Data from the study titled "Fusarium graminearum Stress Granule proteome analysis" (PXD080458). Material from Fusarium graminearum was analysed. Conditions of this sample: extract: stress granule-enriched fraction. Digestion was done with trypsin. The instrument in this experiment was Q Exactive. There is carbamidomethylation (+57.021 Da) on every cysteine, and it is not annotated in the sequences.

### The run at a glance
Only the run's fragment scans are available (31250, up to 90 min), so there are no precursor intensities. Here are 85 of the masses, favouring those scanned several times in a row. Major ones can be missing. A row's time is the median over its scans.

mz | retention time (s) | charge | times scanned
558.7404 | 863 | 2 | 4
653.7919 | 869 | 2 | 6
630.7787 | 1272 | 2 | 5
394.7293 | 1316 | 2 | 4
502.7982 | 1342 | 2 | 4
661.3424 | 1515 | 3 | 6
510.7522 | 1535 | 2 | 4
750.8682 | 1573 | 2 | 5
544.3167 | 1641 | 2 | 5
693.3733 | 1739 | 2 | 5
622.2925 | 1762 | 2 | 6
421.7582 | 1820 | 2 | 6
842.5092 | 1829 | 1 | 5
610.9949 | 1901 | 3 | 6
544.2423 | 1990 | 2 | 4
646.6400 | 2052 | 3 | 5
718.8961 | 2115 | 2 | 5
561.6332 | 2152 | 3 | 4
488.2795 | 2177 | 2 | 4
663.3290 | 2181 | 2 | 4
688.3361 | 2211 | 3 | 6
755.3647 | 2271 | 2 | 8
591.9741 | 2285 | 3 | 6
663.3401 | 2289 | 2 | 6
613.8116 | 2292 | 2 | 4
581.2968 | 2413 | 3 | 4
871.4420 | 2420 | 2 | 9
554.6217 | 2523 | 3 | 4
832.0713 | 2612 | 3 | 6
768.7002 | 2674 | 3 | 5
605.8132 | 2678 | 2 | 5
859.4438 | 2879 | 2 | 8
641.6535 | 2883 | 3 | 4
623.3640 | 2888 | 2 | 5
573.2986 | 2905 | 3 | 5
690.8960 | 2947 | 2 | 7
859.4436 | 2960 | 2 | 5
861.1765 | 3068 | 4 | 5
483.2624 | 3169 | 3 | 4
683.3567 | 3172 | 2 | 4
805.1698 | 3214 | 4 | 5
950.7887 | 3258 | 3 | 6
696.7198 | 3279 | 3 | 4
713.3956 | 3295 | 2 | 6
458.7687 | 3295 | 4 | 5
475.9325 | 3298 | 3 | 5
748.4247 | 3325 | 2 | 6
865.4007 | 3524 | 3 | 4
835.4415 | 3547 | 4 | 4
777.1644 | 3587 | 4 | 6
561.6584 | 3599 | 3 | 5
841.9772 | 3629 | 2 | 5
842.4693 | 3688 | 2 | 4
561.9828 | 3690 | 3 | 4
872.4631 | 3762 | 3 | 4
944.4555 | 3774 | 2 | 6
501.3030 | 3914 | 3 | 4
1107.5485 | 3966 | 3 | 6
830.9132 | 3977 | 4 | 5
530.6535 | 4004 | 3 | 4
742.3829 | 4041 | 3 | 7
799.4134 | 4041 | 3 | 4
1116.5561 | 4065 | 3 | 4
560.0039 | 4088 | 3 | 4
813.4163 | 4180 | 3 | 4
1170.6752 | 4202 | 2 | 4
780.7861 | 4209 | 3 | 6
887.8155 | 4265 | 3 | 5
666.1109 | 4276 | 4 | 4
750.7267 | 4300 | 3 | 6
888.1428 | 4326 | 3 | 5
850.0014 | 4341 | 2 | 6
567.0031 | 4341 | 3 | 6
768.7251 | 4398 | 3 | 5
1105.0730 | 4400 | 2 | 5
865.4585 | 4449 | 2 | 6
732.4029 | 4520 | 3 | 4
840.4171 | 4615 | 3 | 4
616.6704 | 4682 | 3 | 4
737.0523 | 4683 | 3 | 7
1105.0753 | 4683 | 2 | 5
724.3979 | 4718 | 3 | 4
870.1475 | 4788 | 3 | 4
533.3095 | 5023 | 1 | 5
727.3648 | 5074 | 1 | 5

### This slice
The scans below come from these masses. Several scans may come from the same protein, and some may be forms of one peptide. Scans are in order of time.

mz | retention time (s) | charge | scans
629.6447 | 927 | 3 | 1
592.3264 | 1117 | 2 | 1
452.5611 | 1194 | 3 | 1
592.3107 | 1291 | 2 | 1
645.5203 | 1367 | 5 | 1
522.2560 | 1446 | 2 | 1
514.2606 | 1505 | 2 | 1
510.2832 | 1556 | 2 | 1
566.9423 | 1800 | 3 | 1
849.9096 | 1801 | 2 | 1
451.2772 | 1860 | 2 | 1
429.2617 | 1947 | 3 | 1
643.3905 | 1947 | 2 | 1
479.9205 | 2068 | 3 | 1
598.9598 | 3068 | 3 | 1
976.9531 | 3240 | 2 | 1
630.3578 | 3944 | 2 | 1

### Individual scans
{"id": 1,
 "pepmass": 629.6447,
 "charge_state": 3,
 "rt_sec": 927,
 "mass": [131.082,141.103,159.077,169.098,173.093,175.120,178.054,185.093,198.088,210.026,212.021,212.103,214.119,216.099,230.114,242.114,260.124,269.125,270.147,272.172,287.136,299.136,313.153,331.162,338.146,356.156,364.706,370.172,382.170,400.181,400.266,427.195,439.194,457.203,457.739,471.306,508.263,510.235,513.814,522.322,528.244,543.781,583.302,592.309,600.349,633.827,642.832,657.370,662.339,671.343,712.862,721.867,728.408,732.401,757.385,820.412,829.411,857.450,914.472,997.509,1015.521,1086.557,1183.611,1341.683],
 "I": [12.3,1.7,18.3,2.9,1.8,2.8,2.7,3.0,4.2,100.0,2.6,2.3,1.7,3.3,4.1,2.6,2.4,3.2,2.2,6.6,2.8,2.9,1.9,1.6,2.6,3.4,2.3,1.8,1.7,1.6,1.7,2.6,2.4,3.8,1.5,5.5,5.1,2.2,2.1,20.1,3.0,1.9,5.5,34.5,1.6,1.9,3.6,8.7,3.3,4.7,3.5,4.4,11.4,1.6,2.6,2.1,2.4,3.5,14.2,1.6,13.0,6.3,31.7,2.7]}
Identified fragments: 131.082 is a2; 141.103 is int. PA-CO; 159.077 is b2; 169.098 is int. PA; 173.093 is int. AT; 175.120 is y1; 198.088 is int. AGS-H2O; 212.103 is b3-H2O; 216.099 is int. AGS; 230.114 is b3; 242.114 is int. SAT-H2O; 260.124 is int. SAT; 269.125 is b4-H2O; 270.147 is int. TPA; 272.172 is y2; 287.136 is b4; 331.162 is int. ATGT; 356.156 is b5-H2O; 364.706 is y7(2+); 400.266 is y3; 427.195 is b6-H2O; 457.739 is y9(2+); 471.306 is y4; 508.263 is y10(2+); 528.244 is b7-H2O; 543.781 is y11(2+); 583.302 is y12-H2O(2+); 592.309 is y12(2+); 600.349 is y5; 633.827 is y13-H2O(2+); 642.832 is y13(2+); 657.370 is y6; 662.339 is y14-H2O(2+); 671.343 is y14(2+); 712.862 is y15-H2O(2+); 721.867 is y15(2+); 728.408 is y7; 757.385 is y16(2+); 820.412 is y18-H2O(2+); 829.411 is y18(2+); 857.450 is y8; 914.472 is y9; 997.509 is y10-H2O; 1015.521 is y10; 1086.557 is y11; 1183.611 is y12; 1341.683 is y14
Rank 1: SAAGSATGTPATGEAGEAKPR
Confidence: 99%
From: Ribosome maturation protein SDO1 (FUG_LOCUS507897, A0A2H3FHM4, Gibberella zeae)

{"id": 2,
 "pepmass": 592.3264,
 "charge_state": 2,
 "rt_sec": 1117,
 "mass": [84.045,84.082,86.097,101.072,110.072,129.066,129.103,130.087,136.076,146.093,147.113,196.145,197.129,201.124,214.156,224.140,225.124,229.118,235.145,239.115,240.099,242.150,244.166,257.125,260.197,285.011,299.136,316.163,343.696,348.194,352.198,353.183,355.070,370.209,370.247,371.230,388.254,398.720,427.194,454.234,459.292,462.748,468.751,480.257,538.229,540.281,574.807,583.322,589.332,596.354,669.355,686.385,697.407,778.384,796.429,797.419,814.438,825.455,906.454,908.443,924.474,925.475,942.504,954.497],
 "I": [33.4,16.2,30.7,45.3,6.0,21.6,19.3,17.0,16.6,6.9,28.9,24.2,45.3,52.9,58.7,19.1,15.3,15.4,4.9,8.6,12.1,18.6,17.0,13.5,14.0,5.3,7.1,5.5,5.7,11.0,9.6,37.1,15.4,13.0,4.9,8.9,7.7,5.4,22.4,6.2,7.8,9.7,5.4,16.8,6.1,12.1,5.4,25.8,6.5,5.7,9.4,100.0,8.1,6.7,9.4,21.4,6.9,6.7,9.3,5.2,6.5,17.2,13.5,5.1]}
Identified fragments: 84.045 is immonium Q-NH3; 84.082 is immonium K-NH3; 86.097 is immonium L/I; 101.072 is a1; 129.103 is y1-H2O; 130.087 is y1-NH3; 147.113 is y1; 214.156 is a2; 224.140 is b2-H2O; 225.124 is b2-NH3; 242.150 is b2; 257.125 is int. QQ; 260.197 is y2; 299.136 is int. PSN; 343.696 is y6(2+); 352.198 is b3-H2O; 353.183 is b3-NH3; 370.209 is b3; 370.247 is y3-H2O; 371.230 is y3-NH3; 388.254 is y3; 398.720 is y7-H2O(2+); 427.194 is int. QPSN; 462.748 is y8-H2O(2+); 480.257 is b4-H2O; 540.281 is int. PSNQI; 583.322 is precursor-H2O(2+); 589.332 is y5; 669.355 is y6-NH3; 686.385 is y6; 778.384 is b7-H2O; 796.429 is y7-H2O; 797.419 is y7-NH3; 814.438 is y7; 925.475 is y8-NH3; 942.504 is y8
Rank 1: QIQQPSNQIK
Confidence: 99%
From: Ribosome maturation protein SDO1 (FUG_LOCUS507897, A0A2H3FHM4, Gibberella zeae)

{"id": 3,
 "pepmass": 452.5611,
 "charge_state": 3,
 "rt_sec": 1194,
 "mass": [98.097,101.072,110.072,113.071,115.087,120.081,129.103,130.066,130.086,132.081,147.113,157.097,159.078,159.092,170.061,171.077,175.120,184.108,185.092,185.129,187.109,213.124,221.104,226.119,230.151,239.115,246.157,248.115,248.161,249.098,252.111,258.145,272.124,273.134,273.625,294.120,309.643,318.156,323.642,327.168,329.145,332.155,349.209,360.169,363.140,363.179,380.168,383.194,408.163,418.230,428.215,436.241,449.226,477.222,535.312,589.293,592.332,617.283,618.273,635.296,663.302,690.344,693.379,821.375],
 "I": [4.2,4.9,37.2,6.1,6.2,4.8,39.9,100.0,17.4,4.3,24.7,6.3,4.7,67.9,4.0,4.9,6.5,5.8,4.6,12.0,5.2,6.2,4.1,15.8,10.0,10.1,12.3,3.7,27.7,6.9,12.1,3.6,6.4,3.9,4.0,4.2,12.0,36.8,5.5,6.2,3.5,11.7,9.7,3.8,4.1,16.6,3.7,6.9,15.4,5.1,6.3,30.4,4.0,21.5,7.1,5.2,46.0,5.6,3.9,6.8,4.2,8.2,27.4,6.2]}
Identified fragments: 101.072 is immonium Q; 110.072 is immonium H; 129.103 is y1-H2O; 130.086 is y1-NH3; 147.113 is y1; 157.097 is int. GV; 159.078 is int. TG; 159.092 is immonium W; 187.109 is int. VS; 226.119 is b2; 230.151 is y2-H2O; 239.115 is b4(2+); 248.161 is y2; 252.111 is int. HN; 258.145 is int. TGV; 323.642 is b5-NH3(2+); 332.155 is b5(2+); 349.209 is y3; 363.179 is b3; 380.168 is int. QHN; 418.230 is y4-H2O; 436.241 is y4; 449.226 is a4; 477.222 is b4; 535.312 is y5; 592.332 is y6; 663.302 is b5; 693.379 is y7; 821.375 is b7
Rank 1: PQHNWTGVSTTK
Confidence: 99%
From: Ribosome maturation protein SDO1 (FUG_LOCUS507897, A0A2H3FHM4, Gibberella zeae)

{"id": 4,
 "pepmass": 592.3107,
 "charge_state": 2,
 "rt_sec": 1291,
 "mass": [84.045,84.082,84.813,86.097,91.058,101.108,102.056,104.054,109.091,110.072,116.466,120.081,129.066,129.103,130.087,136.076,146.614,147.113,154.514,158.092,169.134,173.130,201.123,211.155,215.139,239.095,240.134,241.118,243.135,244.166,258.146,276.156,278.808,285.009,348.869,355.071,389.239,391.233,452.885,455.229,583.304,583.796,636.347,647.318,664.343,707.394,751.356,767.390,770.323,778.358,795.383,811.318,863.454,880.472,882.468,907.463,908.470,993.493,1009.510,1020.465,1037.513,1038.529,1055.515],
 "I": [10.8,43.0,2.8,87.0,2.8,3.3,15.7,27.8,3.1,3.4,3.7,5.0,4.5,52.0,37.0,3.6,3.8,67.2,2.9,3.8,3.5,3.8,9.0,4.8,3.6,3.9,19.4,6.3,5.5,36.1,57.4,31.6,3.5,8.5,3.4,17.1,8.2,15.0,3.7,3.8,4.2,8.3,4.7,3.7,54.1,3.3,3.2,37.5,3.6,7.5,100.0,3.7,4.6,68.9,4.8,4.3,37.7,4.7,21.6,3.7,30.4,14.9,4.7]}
Identified fragments: 84.045 is immonium E-H2O; 84.082 is immonium K-NH3; 86.097 is immonium L/I; 101.108 is immonium K; 102.056 is immonium E; 104.054 is immonium M; 129.103 is y1-H2O; 130.087 is y1-NH3; 136.076 is immonium Y; 147.113 is y1; 215.139 is int. IE-CO; 243.135 is int. IE; 258.146 is y2-H2O; 276.156 is y2; 389.239 is y3; 583.304 is precursor-H2O(2+); 583.796 is precursor-NH3(2+); 636.347 is a6; 647.318 is b6-NH3; 664.343 is b6; 767.390 is a7; 778.358 is b7-NH3; 795.383 is b7; 880.472 is a8; 908.470 is b8; 1009.510 is y9-H2O; 1037.513 is b9
Rank 1: RVYTSGMIEK
Confidence: 90%
From: Ribosome maturation protein SDO1 (FUG_LOCUS507897, A0A2H3FHM4, Gibberella zeae)

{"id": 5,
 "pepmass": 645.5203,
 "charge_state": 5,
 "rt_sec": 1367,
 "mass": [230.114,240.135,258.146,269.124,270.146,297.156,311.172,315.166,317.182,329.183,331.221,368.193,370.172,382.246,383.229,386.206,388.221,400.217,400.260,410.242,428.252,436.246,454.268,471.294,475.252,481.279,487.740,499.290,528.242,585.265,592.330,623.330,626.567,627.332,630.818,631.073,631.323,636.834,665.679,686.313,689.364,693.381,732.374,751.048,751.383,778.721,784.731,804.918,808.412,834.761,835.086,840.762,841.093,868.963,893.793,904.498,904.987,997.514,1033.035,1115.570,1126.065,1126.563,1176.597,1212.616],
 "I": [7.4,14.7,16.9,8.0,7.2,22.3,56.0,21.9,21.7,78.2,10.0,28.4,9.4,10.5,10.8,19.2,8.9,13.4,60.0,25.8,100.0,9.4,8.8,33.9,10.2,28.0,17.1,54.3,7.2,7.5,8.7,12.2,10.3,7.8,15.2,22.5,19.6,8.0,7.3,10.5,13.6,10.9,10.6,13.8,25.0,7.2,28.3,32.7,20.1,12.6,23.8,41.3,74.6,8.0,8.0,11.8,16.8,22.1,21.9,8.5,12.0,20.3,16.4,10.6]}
Compared with scan 1, this peptide measures about 1336.65 Da heavier. Recurring here: scan 1's b3. Shifted by that mass, divided by the ion's charge: scan 1's y7(2+) to 1033.035 (y19(2+) here), y9(2+) to 1126.065 (y21(2+) here), y10(2+) to 1176.597 (y22(2+) here).
Identified fragments: 230.114 is b3; 240.135 is int. TGV-H2O; 258.146 is int. TGV; 269.124 is b4-H2O; 270.146 is int. TPA; 311.172 is int. EAK-H2O; 329.183 is int. EAK; 386.206 is int. GEAK; 436.246 is y4; 528.242 is b7-H2O; 585.265 is b8-H2O; 592.330 is y6; 686.313 is b9-H2O; 693.381 is y7; 751.048 is y21(3+); 751.383 is y21(3+) 13C; 784.731 is y22(3+); 804.918 is y14(2+); 808.412 is y23(3+); 840.762 is y24(3+); 841.093 is y24(3+) 13C; 868.963 is y15(2+); 904.498 is y16(2+); 997.514 is y18(2+); 1033.035 is y19(2+); 1126.065 is y21(2+); 1126.563 is y21(2+) 13C; 1176.597 is y22(2+)
Rank 1: SAAGSATGTPATGEAGEAKPRPQHNWTGVSTTK
Confidence: 90%
From: Ribosome maturation protein SDO1 (FUG_LOCUS507897, A0A2H3FHM4, Gibberella zeae)

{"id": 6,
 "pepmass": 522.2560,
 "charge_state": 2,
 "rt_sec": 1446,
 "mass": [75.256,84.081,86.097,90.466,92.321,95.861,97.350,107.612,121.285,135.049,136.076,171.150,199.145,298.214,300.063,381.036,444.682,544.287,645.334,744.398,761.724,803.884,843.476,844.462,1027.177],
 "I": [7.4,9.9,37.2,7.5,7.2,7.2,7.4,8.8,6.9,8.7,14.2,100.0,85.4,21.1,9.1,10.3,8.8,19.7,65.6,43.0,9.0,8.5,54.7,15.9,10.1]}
Identified fragments: nothing assigned
Rank 1: unassigned

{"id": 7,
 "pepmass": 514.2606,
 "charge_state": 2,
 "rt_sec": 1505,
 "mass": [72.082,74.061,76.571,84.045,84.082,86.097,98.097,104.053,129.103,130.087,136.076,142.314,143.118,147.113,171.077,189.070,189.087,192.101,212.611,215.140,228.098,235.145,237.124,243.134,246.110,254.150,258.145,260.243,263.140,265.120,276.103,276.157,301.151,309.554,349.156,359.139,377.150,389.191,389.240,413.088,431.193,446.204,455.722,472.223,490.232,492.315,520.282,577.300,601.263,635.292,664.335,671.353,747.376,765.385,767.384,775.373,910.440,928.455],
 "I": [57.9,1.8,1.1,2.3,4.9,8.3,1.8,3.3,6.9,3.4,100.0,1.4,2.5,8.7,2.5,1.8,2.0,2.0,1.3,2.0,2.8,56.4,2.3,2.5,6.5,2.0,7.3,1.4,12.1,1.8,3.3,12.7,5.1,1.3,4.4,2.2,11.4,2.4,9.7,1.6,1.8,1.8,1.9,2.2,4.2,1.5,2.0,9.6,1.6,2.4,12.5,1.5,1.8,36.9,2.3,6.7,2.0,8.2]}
Compared with scan 4, the neutral mass is about 156.10 Da lighter. Recurring here: that scan's y1, y2 and y3.
Identified fragments: 72.082 is immonium V; 74.061 is immonium T; 84.045 is immonium E-H2O; 84.082 is immonium K-NH3; 86.097 is immonium L/I; 104.053 is immonium M; 129.103 is y1-H2O; 130.087 is y1-NH3; 136.076 is immonium Y; 147.113 is y1; 171.077 is int. TS-H2O; 189.070 is int. GM; 189.087 is int. TS; 215.140 is int. IE-CO; 228.098 is int. TSG-H2O; 235.145 is a2; 237.124 is int. YT-CO; 243.134 is int. IE; 246.110 is int. TSG; 258.145 is y2-H2O; 263.140 is b2; 265.120 is int. YT; 276.103 is int. SGM; 276.157 is y2; 377.150 is int. TSGM; 389.240 is y3; 455.722 is y8-H2O(2+); 490.232 is b5-H2O; 520.282 is y4; 577.300 is y5; 664.335 is y6; 747.376 is y7-H2O; 765.385 is y7; 910.440 is y8-H2O; 928.455 is y8
Rank 1: VYTSGMIEK
Confidence: 99%
From: Ribosome maturation protein SDO1 (FUG_LOCUS507897, A0A2H3FHM4, Gibberella zeae)

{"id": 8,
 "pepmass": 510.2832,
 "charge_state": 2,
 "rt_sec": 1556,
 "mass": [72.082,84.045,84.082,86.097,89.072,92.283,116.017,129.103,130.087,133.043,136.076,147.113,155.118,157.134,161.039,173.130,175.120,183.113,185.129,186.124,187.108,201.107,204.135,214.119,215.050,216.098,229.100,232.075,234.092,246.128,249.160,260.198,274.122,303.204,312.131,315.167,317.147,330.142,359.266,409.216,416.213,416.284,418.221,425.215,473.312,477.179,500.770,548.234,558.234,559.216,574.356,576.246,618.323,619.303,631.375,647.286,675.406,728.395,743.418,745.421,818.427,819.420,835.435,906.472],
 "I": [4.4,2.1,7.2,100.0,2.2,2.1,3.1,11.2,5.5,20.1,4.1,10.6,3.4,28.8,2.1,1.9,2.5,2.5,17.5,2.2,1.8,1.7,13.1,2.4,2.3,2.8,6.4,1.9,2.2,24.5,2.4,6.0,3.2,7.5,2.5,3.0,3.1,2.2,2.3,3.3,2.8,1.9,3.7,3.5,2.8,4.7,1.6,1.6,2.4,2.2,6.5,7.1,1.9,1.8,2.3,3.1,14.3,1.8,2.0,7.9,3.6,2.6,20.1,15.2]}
Identified fragments: 72.082 is immonium V; 84.082 is immonium K-NH3; 86.097 is immonium L/I; 129.103 is y1-H2O; 130.087 is y1-NH3; 133.043 is immonium C(cam); 147.113 is y1; 157.134 is a2; 185.129 is b2; 186.124 is int. NV-CO; 214.119 is int. NV; 216.098 is int. TN; 232.075 is int. AC; 260.198 is y2; 315.167 is int. TNV; 317.147 is int. TTN; 359.266 is y3; 409.216 is y7-H2O(2+); 416.213 is int. TTNV; 418.221 is y7(2+); 473.312 is y4; 477.179 is int. CTTN; 574.356 is y5; 675.406 is y6; 835.435 is y7; 906.472 is y8
Rank 1: IACTTNVLK
Confidence: 99%
From: Ribosome maturation protein SDO1 (FUG_LOCUS507897, A0A2H3FHM4, Gibberella zeae)

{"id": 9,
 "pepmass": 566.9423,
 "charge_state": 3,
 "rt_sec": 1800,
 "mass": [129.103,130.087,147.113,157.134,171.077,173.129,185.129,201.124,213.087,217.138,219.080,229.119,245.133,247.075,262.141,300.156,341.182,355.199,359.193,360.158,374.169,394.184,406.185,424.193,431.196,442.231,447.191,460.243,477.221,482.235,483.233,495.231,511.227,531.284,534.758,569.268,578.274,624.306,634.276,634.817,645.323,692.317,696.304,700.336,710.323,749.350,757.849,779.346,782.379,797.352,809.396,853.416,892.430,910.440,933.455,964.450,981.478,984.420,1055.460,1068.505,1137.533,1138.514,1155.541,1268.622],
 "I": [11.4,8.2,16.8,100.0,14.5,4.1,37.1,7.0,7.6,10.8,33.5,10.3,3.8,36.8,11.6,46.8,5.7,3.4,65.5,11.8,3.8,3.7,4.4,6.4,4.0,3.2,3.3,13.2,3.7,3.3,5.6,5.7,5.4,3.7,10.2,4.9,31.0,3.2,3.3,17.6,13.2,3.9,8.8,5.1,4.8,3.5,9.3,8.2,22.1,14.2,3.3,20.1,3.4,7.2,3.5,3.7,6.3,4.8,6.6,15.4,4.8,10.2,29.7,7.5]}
Identified fragments: 129.103 is y1-H2O; 130.087 is y1-NH3; 147.113 is y1; 157.134 is a2; 173.129 is int. LS-CO; 185.129 is b2; 201.124 is int. LS; 213.087 is int. PD; 217.138 is int. ML-CO; 219.080 is int. DM-CO; 229.119 is int. LD; 245.133 is int. ML; 247.075 is int. DM; 262.141 is y2; 300.156 is b3; 341.182 is y3-H2O; 359.193 is y3; 360.158 is int. LDM; 374.169 is int. SSQA; 394.184 is int. AHNA; 424.193 is int. SQAH; 431.196 is b4; 442.231 is y4-H2O; 447.191 is int. DMLS; 460.243 is y4; 482.235 is y9-H2O(2+); 531.284 is y5; 534.758 is y10(2+); 569.268 is y11-H2O(2+); 578.274 is y11(2+); 634.817 is y12(2+); 645.323 is y6; 700.336 is y13(2+); 757.849 is y14(2+); 782.379 is y7; 853.416 is y8; 964.450 is y9-NH3; 981.478 is y9; 1068.505 is y10; 1137.533 is y11-H2O; 1138.514 is y11-NH3; 1155.541 is y11; 1268.622 is y12
Rank 1: ALDMLSSQAHNATPDK
Confidence: 99%
From: Ribosome maturation protein SDO1 (FUG_LOCUS507897, A0A2H3FHM4, Gibberella zeae)

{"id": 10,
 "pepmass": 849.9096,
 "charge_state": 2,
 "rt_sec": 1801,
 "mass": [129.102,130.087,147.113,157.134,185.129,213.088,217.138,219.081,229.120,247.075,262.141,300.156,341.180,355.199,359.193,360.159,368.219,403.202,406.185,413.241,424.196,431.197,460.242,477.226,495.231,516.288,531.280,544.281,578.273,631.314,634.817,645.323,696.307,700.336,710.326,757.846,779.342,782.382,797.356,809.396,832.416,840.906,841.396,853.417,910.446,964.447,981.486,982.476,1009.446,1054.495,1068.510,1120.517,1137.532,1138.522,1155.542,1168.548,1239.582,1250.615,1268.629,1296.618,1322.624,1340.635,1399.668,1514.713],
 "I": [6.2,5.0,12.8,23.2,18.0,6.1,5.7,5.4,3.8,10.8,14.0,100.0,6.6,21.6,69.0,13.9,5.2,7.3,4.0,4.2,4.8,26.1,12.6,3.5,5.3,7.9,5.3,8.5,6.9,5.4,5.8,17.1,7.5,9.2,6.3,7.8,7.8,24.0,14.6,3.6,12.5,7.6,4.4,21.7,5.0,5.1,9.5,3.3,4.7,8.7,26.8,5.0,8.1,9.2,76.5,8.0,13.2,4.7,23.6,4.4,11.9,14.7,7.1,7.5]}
Same neutral mass as scan 9, in a different charge state and at about the same time. Recurring here: scan 9's y9, y10, y11, y11(2+), y12, y12(2+), y13(2+) and y14(2+).
Identified fragments: 129.102 is y1-H2O; 130.087 is y1-NH3; 147.113 is y1; 157.134 is a2; 185.129 is b2; 213.088 is int. PD; 219.081 is int. DM-CO; 229.120 is int. LD; 247.075 is int. DM; 262.141 is y2; 300.156 is b3; 341.180 is y3-H2O; 359.193 is y3; 360.159 is int. LDM; 403.202 is a4; 424.196 is int. SQAH; 431.197 is b4; 460.242 is y4; 516.288 is a5; 531.280 is y5; 544.281 is b5; 578.273 is y11(2+); 631.314 is b6; 634.817 is y12(2+); 645.323 is y6; 700.336 is y13(2+); 757.846 is y14(2+); 782.382 is y7; 840.906 is precursor-H2O(2+); 841.396 is precursor-NH3(2+); 853.417 is y8; 964.447 is y9-NH3; 981.486 is y9; 1054.495 is b10; 1068.510 is y10; 1137.532 is y11-H2O; 1138.522 is y11-NH3; 1155.542 is y11; 1168.548 is b11; 1239.582 is b12; 1250.615 is y12-H2O; 1268.629 is y12; 1322.624 is b13-H2O; 1340.635 is b13; 1399.668 is y13
Rank 1: ALDMLSSQAHNATPDK
Confidence: 99%
From: Ribosome maturation protein SDO1 (FUG_LOCUS507897, A0A2H3FHM4, Gibberella zeae)

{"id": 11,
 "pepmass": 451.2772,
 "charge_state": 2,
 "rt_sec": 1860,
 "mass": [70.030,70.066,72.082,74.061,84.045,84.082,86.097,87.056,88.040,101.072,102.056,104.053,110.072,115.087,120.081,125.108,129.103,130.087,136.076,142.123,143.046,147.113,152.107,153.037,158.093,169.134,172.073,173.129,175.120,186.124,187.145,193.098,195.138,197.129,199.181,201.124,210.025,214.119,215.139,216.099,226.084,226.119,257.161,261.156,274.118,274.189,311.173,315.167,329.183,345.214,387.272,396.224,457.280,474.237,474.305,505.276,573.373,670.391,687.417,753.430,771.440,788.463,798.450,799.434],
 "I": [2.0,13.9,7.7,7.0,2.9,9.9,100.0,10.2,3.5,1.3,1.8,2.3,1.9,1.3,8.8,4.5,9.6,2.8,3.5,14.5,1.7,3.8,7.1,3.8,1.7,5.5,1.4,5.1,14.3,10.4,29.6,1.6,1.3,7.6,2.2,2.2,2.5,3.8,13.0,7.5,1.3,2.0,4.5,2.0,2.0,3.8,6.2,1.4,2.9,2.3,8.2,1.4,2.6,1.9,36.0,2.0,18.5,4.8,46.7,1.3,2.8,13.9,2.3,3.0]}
Identified fragments: 72.082 is immonium V; 74.061 is immonium T; 86.097 is immonium L/I; 87.056 is immonium N; 158.093 is y1-NH3; 173.129 is int. SL-CO; 175.120 is y1; 186.124 is int. NV-CO; 187.145 is a2; 197.129 is b2-H2O; 201.124 is int. SL; 214.119 is int. NV; 215.139 is b2; 216.099 is int. TN; 257.161 is y2-NH3; 274.189 is y2; 311.173 is b3-H2O; 315.167 is int. TNV; 329.183 is b3; 387.272 is y3; 457.280 is y4-NH3; 474.305 is y4; 573.373 is y5; 670.391 is y6-NH3; 687.417 is y6; 771.440 is y7-NH3; 788.463 is y7
Rank 1: LTNVSLVR
Confidence: 99%
From: Ribosome maturation protein SDO1 (FUG_LOCUS507897, A0A2H3FHM4, Gibberella zeae)

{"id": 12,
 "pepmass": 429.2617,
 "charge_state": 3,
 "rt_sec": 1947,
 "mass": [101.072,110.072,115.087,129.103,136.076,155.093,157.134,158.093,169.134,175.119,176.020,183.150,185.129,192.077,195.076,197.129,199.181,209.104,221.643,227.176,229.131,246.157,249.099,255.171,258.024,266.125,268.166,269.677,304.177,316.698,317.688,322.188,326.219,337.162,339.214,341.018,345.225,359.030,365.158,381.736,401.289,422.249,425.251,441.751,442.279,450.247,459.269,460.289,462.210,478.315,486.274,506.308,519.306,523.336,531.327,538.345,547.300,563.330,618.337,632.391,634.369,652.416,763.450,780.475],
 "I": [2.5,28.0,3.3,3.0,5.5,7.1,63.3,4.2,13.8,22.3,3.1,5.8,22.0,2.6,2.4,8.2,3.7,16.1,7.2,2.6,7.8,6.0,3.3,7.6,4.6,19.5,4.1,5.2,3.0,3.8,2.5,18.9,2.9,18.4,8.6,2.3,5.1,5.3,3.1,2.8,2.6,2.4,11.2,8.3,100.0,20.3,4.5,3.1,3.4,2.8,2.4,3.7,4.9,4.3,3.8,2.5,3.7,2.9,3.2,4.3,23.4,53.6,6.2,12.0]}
Identified fragments: 101.072 is immonium Q; 110.072 is immonium H; 157.134 is a2; 158.093 is y1-NH3; 169.134 is int. PV-CO; 175.119 is y1; 185.129 is b2; 197.129 is int. PV; 199.181 is int. LI-CO; 209.104 is int. AH; 221.643 is y4(2+); 227.176 is int. LI; 229.131 is y2-NH3; 246.157 is y2; 266.125 is int. HQ; 268.166 is int. PVA; 317.688 is b6(2+); 322.188 is int. IAH; 337.162 is int. AHQ; 345.225 is y3; 425.251 is y4-NH3; 442.279 is y4; 450.247 is int. IAHQ; 459.269 is y8(2+); 478.315 is a5; 486.274 is y9-NH3(2+); 506.308 is b5; 634.369 is b6; 652.416 is y6; 763.450 is y7-NH3; 780.475 is y7
Rank 1: ALIAHQPIPVAR
Confidence: 99%
From: Ribosome maturation protein SDO1 (FUG_LOCUS507897, A0A2H3FHM4, Gibberella zeae)

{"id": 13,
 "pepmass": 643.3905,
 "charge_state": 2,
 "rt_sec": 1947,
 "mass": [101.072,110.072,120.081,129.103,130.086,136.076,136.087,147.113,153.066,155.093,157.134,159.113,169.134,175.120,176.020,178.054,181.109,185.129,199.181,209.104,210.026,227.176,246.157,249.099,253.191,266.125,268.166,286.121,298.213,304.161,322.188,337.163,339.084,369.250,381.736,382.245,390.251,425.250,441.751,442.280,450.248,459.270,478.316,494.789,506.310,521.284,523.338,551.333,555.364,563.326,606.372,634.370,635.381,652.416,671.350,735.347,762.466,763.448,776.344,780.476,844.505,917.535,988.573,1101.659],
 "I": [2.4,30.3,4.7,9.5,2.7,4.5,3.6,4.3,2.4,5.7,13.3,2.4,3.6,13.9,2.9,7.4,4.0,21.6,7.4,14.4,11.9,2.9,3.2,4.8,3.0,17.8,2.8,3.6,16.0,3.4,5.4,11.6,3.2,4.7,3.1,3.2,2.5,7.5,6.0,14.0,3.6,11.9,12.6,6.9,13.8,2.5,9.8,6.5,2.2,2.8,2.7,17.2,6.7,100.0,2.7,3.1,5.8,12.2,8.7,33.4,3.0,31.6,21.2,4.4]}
Same neutral mass as scan 12, in a different charge state and at about the same time. Recurring here: that scan's b5, b6, y1, y2, y4, y6, y7 and y8(2+).
Identified fragments: 101.072 is immonium Q; 110.072 is immonium H; 157.134 is a2; 175.120 is y1; 181.109 is int. AH-CO; 185.129 is b2; 199.181 is int. LI-CO; 209.104 is int. AH; 227.176 is int. LI; 246.157 is y2; 266.125 is int. HQ; 268.166 is int. PVA; 298.213 is b3; 322.188 is int. IAH; 337.163 is int. AHQ; 369.250 is b4; 425.250 is y4-NH3; 442.280 is y4; 450.248 is int. IAHQ; 459.270 is y8(2+); 478.316 is a5; 494.789 is y9(2+); 506.310 is b5; 551.333 is y10(2+); 555.364 is y5; 606.372 is a6; 634.370 is b6; 652.416 is y6; 763.448 is y7-NH3; 780.476 is y7; 844.505 is b8; 917.535 is y8; 988.573 is y9; 1101.659 is y10
Rank 1: ALIAHQPIPVAR
Confidence: 99%
From: Ribosome maturation protein SDO1 (FUG_LOCUS507897, A0A2H3FHM4, Gibberella zeae)

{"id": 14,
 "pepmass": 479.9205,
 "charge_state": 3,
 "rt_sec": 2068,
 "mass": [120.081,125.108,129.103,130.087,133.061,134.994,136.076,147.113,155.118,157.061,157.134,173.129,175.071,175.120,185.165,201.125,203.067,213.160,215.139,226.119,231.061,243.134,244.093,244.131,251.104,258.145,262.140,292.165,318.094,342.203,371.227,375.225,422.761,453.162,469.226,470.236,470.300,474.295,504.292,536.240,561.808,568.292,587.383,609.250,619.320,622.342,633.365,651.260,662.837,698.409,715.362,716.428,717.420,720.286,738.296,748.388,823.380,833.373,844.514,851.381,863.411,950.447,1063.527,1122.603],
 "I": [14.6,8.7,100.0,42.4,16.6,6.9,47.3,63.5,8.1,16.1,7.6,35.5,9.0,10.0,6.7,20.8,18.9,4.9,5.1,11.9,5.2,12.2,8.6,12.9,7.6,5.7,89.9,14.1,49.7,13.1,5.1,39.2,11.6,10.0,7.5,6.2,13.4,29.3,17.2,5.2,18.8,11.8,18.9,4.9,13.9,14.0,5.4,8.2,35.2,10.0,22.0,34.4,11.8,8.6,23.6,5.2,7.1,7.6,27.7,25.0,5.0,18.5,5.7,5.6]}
Identified fragments: 129.103 is y1-H2O; 130.087 is y1-NH3; 136.076 is immonium Y; 147.113 is y1; 173.129 is a2; 175.071 is int. SD-CO; 185.165 is int. IV-CO; 201.125 is b2; 203.067 is int. SD; 213.160 is int. IV; 215.139 is int. EI-CO; 231.061 is int. DD; 243.134 is int. EI; 244.131 is y2-H2O; 258.145 is int. KE; 262.140 is y2; 292.165 is int. YK; 318.094 is int. SDD; 342.203 is int. EIV; 375.225 is y3; 422.761 is y7(2+); 470.300 is int. KEIV; 474.295 is y4; 504.292 is y8(2+); 536.240 is int. DYKE; 561.808 is y9(2+); 587.383 is y5; 619.320 is y10(2+); 662.837 is y11(2+); 698.409 is y6-H2O; 716.428 is y6; 823.380 is a7; 833.373 is b7-H2O; 844.514 is y7; 851.381 is b7; 1063.527 is b9; 1122.603 is y9
Rank 1: LSDDYKEIVIDK
Confidence: 99%
From: Cofilin (COF1, Q4I963, Gibberella zeae)

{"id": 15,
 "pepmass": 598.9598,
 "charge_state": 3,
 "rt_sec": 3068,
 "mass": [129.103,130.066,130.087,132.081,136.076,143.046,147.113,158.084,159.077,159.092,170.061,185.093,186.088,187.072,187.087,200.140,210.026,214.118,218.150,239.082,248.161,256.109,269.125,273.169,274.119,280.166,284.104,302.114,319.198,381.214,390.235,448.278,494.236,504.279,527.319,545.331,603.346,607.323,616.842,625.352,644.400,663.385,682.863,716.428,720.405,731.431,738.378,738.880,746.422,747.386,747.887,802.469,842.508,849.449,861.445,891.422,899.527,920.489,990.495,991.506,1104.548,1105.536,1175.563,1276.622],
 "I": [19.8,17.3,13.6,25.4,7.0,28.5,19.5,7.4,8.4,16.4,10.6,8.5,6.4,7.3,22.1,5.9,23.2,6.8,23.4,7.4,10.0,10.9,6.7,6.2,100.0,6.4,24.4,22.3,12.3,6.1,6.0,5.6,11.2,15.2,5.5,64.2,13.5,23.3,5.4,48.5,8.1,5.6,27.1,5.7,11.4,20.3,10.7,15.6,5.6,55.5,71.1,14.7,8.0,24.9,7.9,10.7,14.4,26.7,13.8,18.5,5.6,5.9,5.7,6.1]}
Identified fragments: 129.103 is y1-H2O; 130.087 is y1-NH3; 147.113 is y1; 159.092 is immonium W; 200.140 is y2-H2O; 218.150 is y2; 274.119 is a2; 284.104 is b2-H2O; 302.114 is b2; 319.198 is y3; 390.235 is y4; 504.279 is y5; 603.346 is y6; 616.842 is y11-NH3(2+); 625.352 is y11(2+); 682.863 is y12(2+); 716.428 is y7; 738.378 is y13-H2O(2+); 738.880 is y13-H2O(2+) 13C; 747.386 is y13(2+); 747.887 is y13(2+) 13C
Rank 1: DWEDFRETLVNATAK
Confidence: 99%
From: Cofilin (COF1, Q4I963, Gibberella zeae)
Likely interfering peptide: DAAVHLIEAAASVPSITK, 3+, precursor 598.33. Ions: 187.072 is b2; 248.161 is y2; 448.278 is y4; 494.236 is b5; 545.331 is y5; 607.323 is b6; 644.400 is y6; 720.405 is b7; 731.431 is y7; 802.469 is y8; 849.449 is b8; 920.489 is b9

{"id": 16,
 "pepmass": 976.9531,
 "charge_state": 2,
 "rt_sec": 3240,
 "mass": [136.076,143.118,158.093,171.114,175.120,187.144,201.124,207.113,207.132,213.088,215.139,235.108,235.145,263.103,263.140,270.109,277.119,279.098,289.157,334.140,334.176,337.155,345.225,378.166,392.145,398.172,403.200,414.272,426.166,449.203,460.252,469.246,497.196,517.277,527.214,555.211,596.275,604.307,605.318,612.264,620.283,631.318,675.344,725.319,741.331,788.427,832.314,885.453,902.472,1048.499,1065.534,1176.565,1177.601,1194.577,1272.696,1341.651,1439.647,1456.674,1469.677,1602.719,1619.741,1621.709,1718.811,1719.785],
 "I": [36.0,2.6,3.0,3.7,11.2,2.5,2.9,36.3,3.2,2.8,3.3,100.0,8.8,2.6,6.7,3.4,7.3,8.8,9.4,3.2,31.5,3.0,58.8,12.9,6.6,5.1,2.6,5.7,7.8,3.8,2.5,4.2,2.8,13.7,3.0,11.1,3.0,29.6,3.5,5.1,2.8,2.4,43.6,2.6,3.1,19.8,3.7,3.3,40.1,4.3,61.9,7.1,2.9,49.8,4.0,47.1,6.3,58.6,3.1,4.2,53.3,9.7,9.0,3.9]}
Identified fragments: 136.076 is immonium Y; 143.118 is int. AV-CO; 158.093 is y1-NH3; 171.114 is int. AV; 175.120 is y1; 207.113 is a2; 235.108 is b2; 235.145 is int. VY-CO; 263.103 is int. DF; 263.140 is int. VY; 277.119 is int. FE; 279.098 is int. YD; 334.176 is b3; 345.225 is y3; 378.166 is int. VYD; 392.145 is int. DFE; 426.166 is int. YDF; 449.203 is int. AVYD; 460.252 is y4; 517.277 is y5; 555.211 is int. YDFE; 604.307 is y6; 612.264 is b5; 675.344 is y7; 741.331 is b6-H2O; 788.427 is y8; 885.453 is y9-NH3; 902.472 is y9; 1048.499 is y10-NH3; 1065.534 is y10; 1176.565 is y11-H2O; 1194.577 is y11; 1341.651 is y12; 1439.647 is y13-NH3; 1456.674 is y13; 1602.719 is y14-NH3; 1619.741 is y14; 1718.811 is y15
Rank 1: YAVYDFEYNLASGDGIR
Confidence: 99%
From: Cofilin (COF1, Q4I963, Gibberella zeae)

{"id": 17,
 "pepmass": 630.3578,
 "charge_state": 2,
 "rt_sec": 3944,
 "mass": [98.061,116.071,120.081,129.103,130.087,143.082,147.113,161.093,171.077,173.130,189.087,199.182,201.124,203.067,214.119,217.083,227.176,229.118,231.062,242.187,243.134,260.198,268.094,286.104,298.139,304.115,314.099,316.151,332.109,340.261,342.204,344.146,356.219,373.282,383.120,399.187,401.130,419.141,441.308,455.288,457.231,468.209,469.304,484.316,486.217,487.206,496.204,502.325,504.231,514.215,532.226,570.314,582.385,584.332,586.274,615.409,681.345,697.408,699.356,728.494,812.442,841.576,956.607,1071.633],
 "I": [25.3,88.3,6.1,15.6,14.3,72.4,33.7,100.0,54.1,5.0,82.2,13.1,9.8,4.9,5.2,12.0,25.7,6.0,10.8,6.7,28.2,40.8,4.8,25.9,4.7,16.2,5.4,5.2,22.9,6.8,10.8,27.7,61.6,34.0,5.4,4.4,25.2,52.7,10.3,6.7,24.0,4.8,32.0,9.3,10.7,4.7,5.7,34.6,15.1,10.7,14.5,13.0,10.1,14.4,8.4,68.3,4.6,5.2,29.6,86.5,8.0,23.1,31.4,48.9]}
Identified fragments: 129.103 is y1-H2O; 130.087 is y1-NH3; 147.113 is y1; 161.093 is a2; 171.077 is b2-H2O; 189.087 is b2; 199.182 is int. II-CO; 201.124 is int. DI-CO; 203.067 is int. DD-CO; 217.083 is int. TD; 227.176 is int. II; 229.118 is int. DI; 231.062 is int. DD; 242.187 is y2-H2O; 243.134 is int. LE; 260.198 is y2; 286.104 is b3-H2O; 304.115 is b3; 314.099 is int. TDD-H2O; 332.109 is int. TDD; 340.261 is int. IIL; 342.204 is int. DII; 344.146 is int. DDI; 356.219 is int. ILE; 373.282 is y3; 401.130 is b4-H2O; 419.141 is b4; 455.288 is int. DIIL; 457.231 is int. DDII; 469.304 is int. IILE; 484.316 is y4-H2O; 502.325 is y4; 504.231 is a5; 514.215 is b5-H2O; 532.226 is b5; 615.409 is y5; 728.494 is y6; 841.576 is y7; 956.607 is y8; 1071.633 is y9
Rank 1: STDDIILEILK
Confidence: 99%
From: Ribosome maturation protein SDO1 (FUG_LOCUS507897, A0A2H3FHM4, Gibberella zeae)

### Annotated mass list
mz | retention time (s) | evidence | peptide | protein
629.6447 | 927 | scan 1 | SAAGSATGTPATGEAGEAKPR | Ribosome maturation protein SDO1 (A0A2H3FHM4)
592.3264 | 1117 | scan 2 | QIQQPSNQIK | Ribosome maturation protein SDO1 (A0A2H3FHM4)
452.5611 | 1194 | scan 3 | PQHNWTGVSTTK | Ribosome maturation protein SDO1 (A0A2H3FHM4)
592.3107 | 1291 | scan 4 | RVYTSGMIEK | Ribosome maturation protein SDO1 (A0A2H3FHM4)
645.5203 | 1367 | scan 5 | SAAGSATGTPATGEAGEAKPRPQHNWTGVSTTK | Ribosome maturation protein SDO1 (A0A2H3FHM4)
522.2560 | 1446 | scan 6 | unknown | -
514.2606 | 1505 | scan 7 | VYTSGMIEK | Ribosome maturation protein SDO1 (A0A2H3FHM4)
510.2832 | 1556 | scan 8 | IACTTNVLK | Ribosome maturation protein SDO1 (A0A2H3FHM4)
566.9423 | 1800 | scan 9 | ALDMLSSQAHNATPDK | Ribosome maturation protein SDO1 (A0A2H3FHM4)
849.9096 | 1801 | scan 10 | ALDMLSSQAHNATPDK | Ribosome maturation protein SDO1 (A0A2H3FHM4)
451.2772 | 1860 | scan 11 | LTNVSLVR | Ribosome maturation protein SDO1 (A0A2H3FHM4)
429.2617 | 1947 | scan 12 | ALIAHQPIPVAR | Ribosome maturation protein SDO1 (A0A2H3FHM4)
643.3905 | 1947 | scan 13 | ALIAHQPIPVAR | Ribosome maturation protein SDO1 (A0A2H3FHM4)
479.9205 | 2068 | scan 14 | LSDDYKEIVIDK | COF1
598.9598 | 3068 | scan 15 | DWEDFRETLVNATAK | COF1
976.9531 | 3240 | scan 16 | YAVYDFEYNLASGDGIR | COF1
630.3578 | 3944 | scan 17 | STDDIILEILK | Ribosome maturation protein SDO1 (A0A2H3FHM4)

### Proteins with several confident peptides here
- Scans 1, 2, 3, 4, 5, 7, 8, 9, 10, 11, 12, 13 and 17: 11 peptides of Ribosome maturation protein SDO1 (FUG_LOCUS507897, A0A2H3FHM4, Gibberella zeae). These scans cover residues 4-21, 82-92, 129-187, 199-210 and 217-225 of its 308 residues.
- Scans 14, 15 and 16: 3 peptides of Cofilin (COF1, Q4I963, Gibberella zeae). These scans cover residues 32-43, 49-63 and 75-91 of its 153 residues.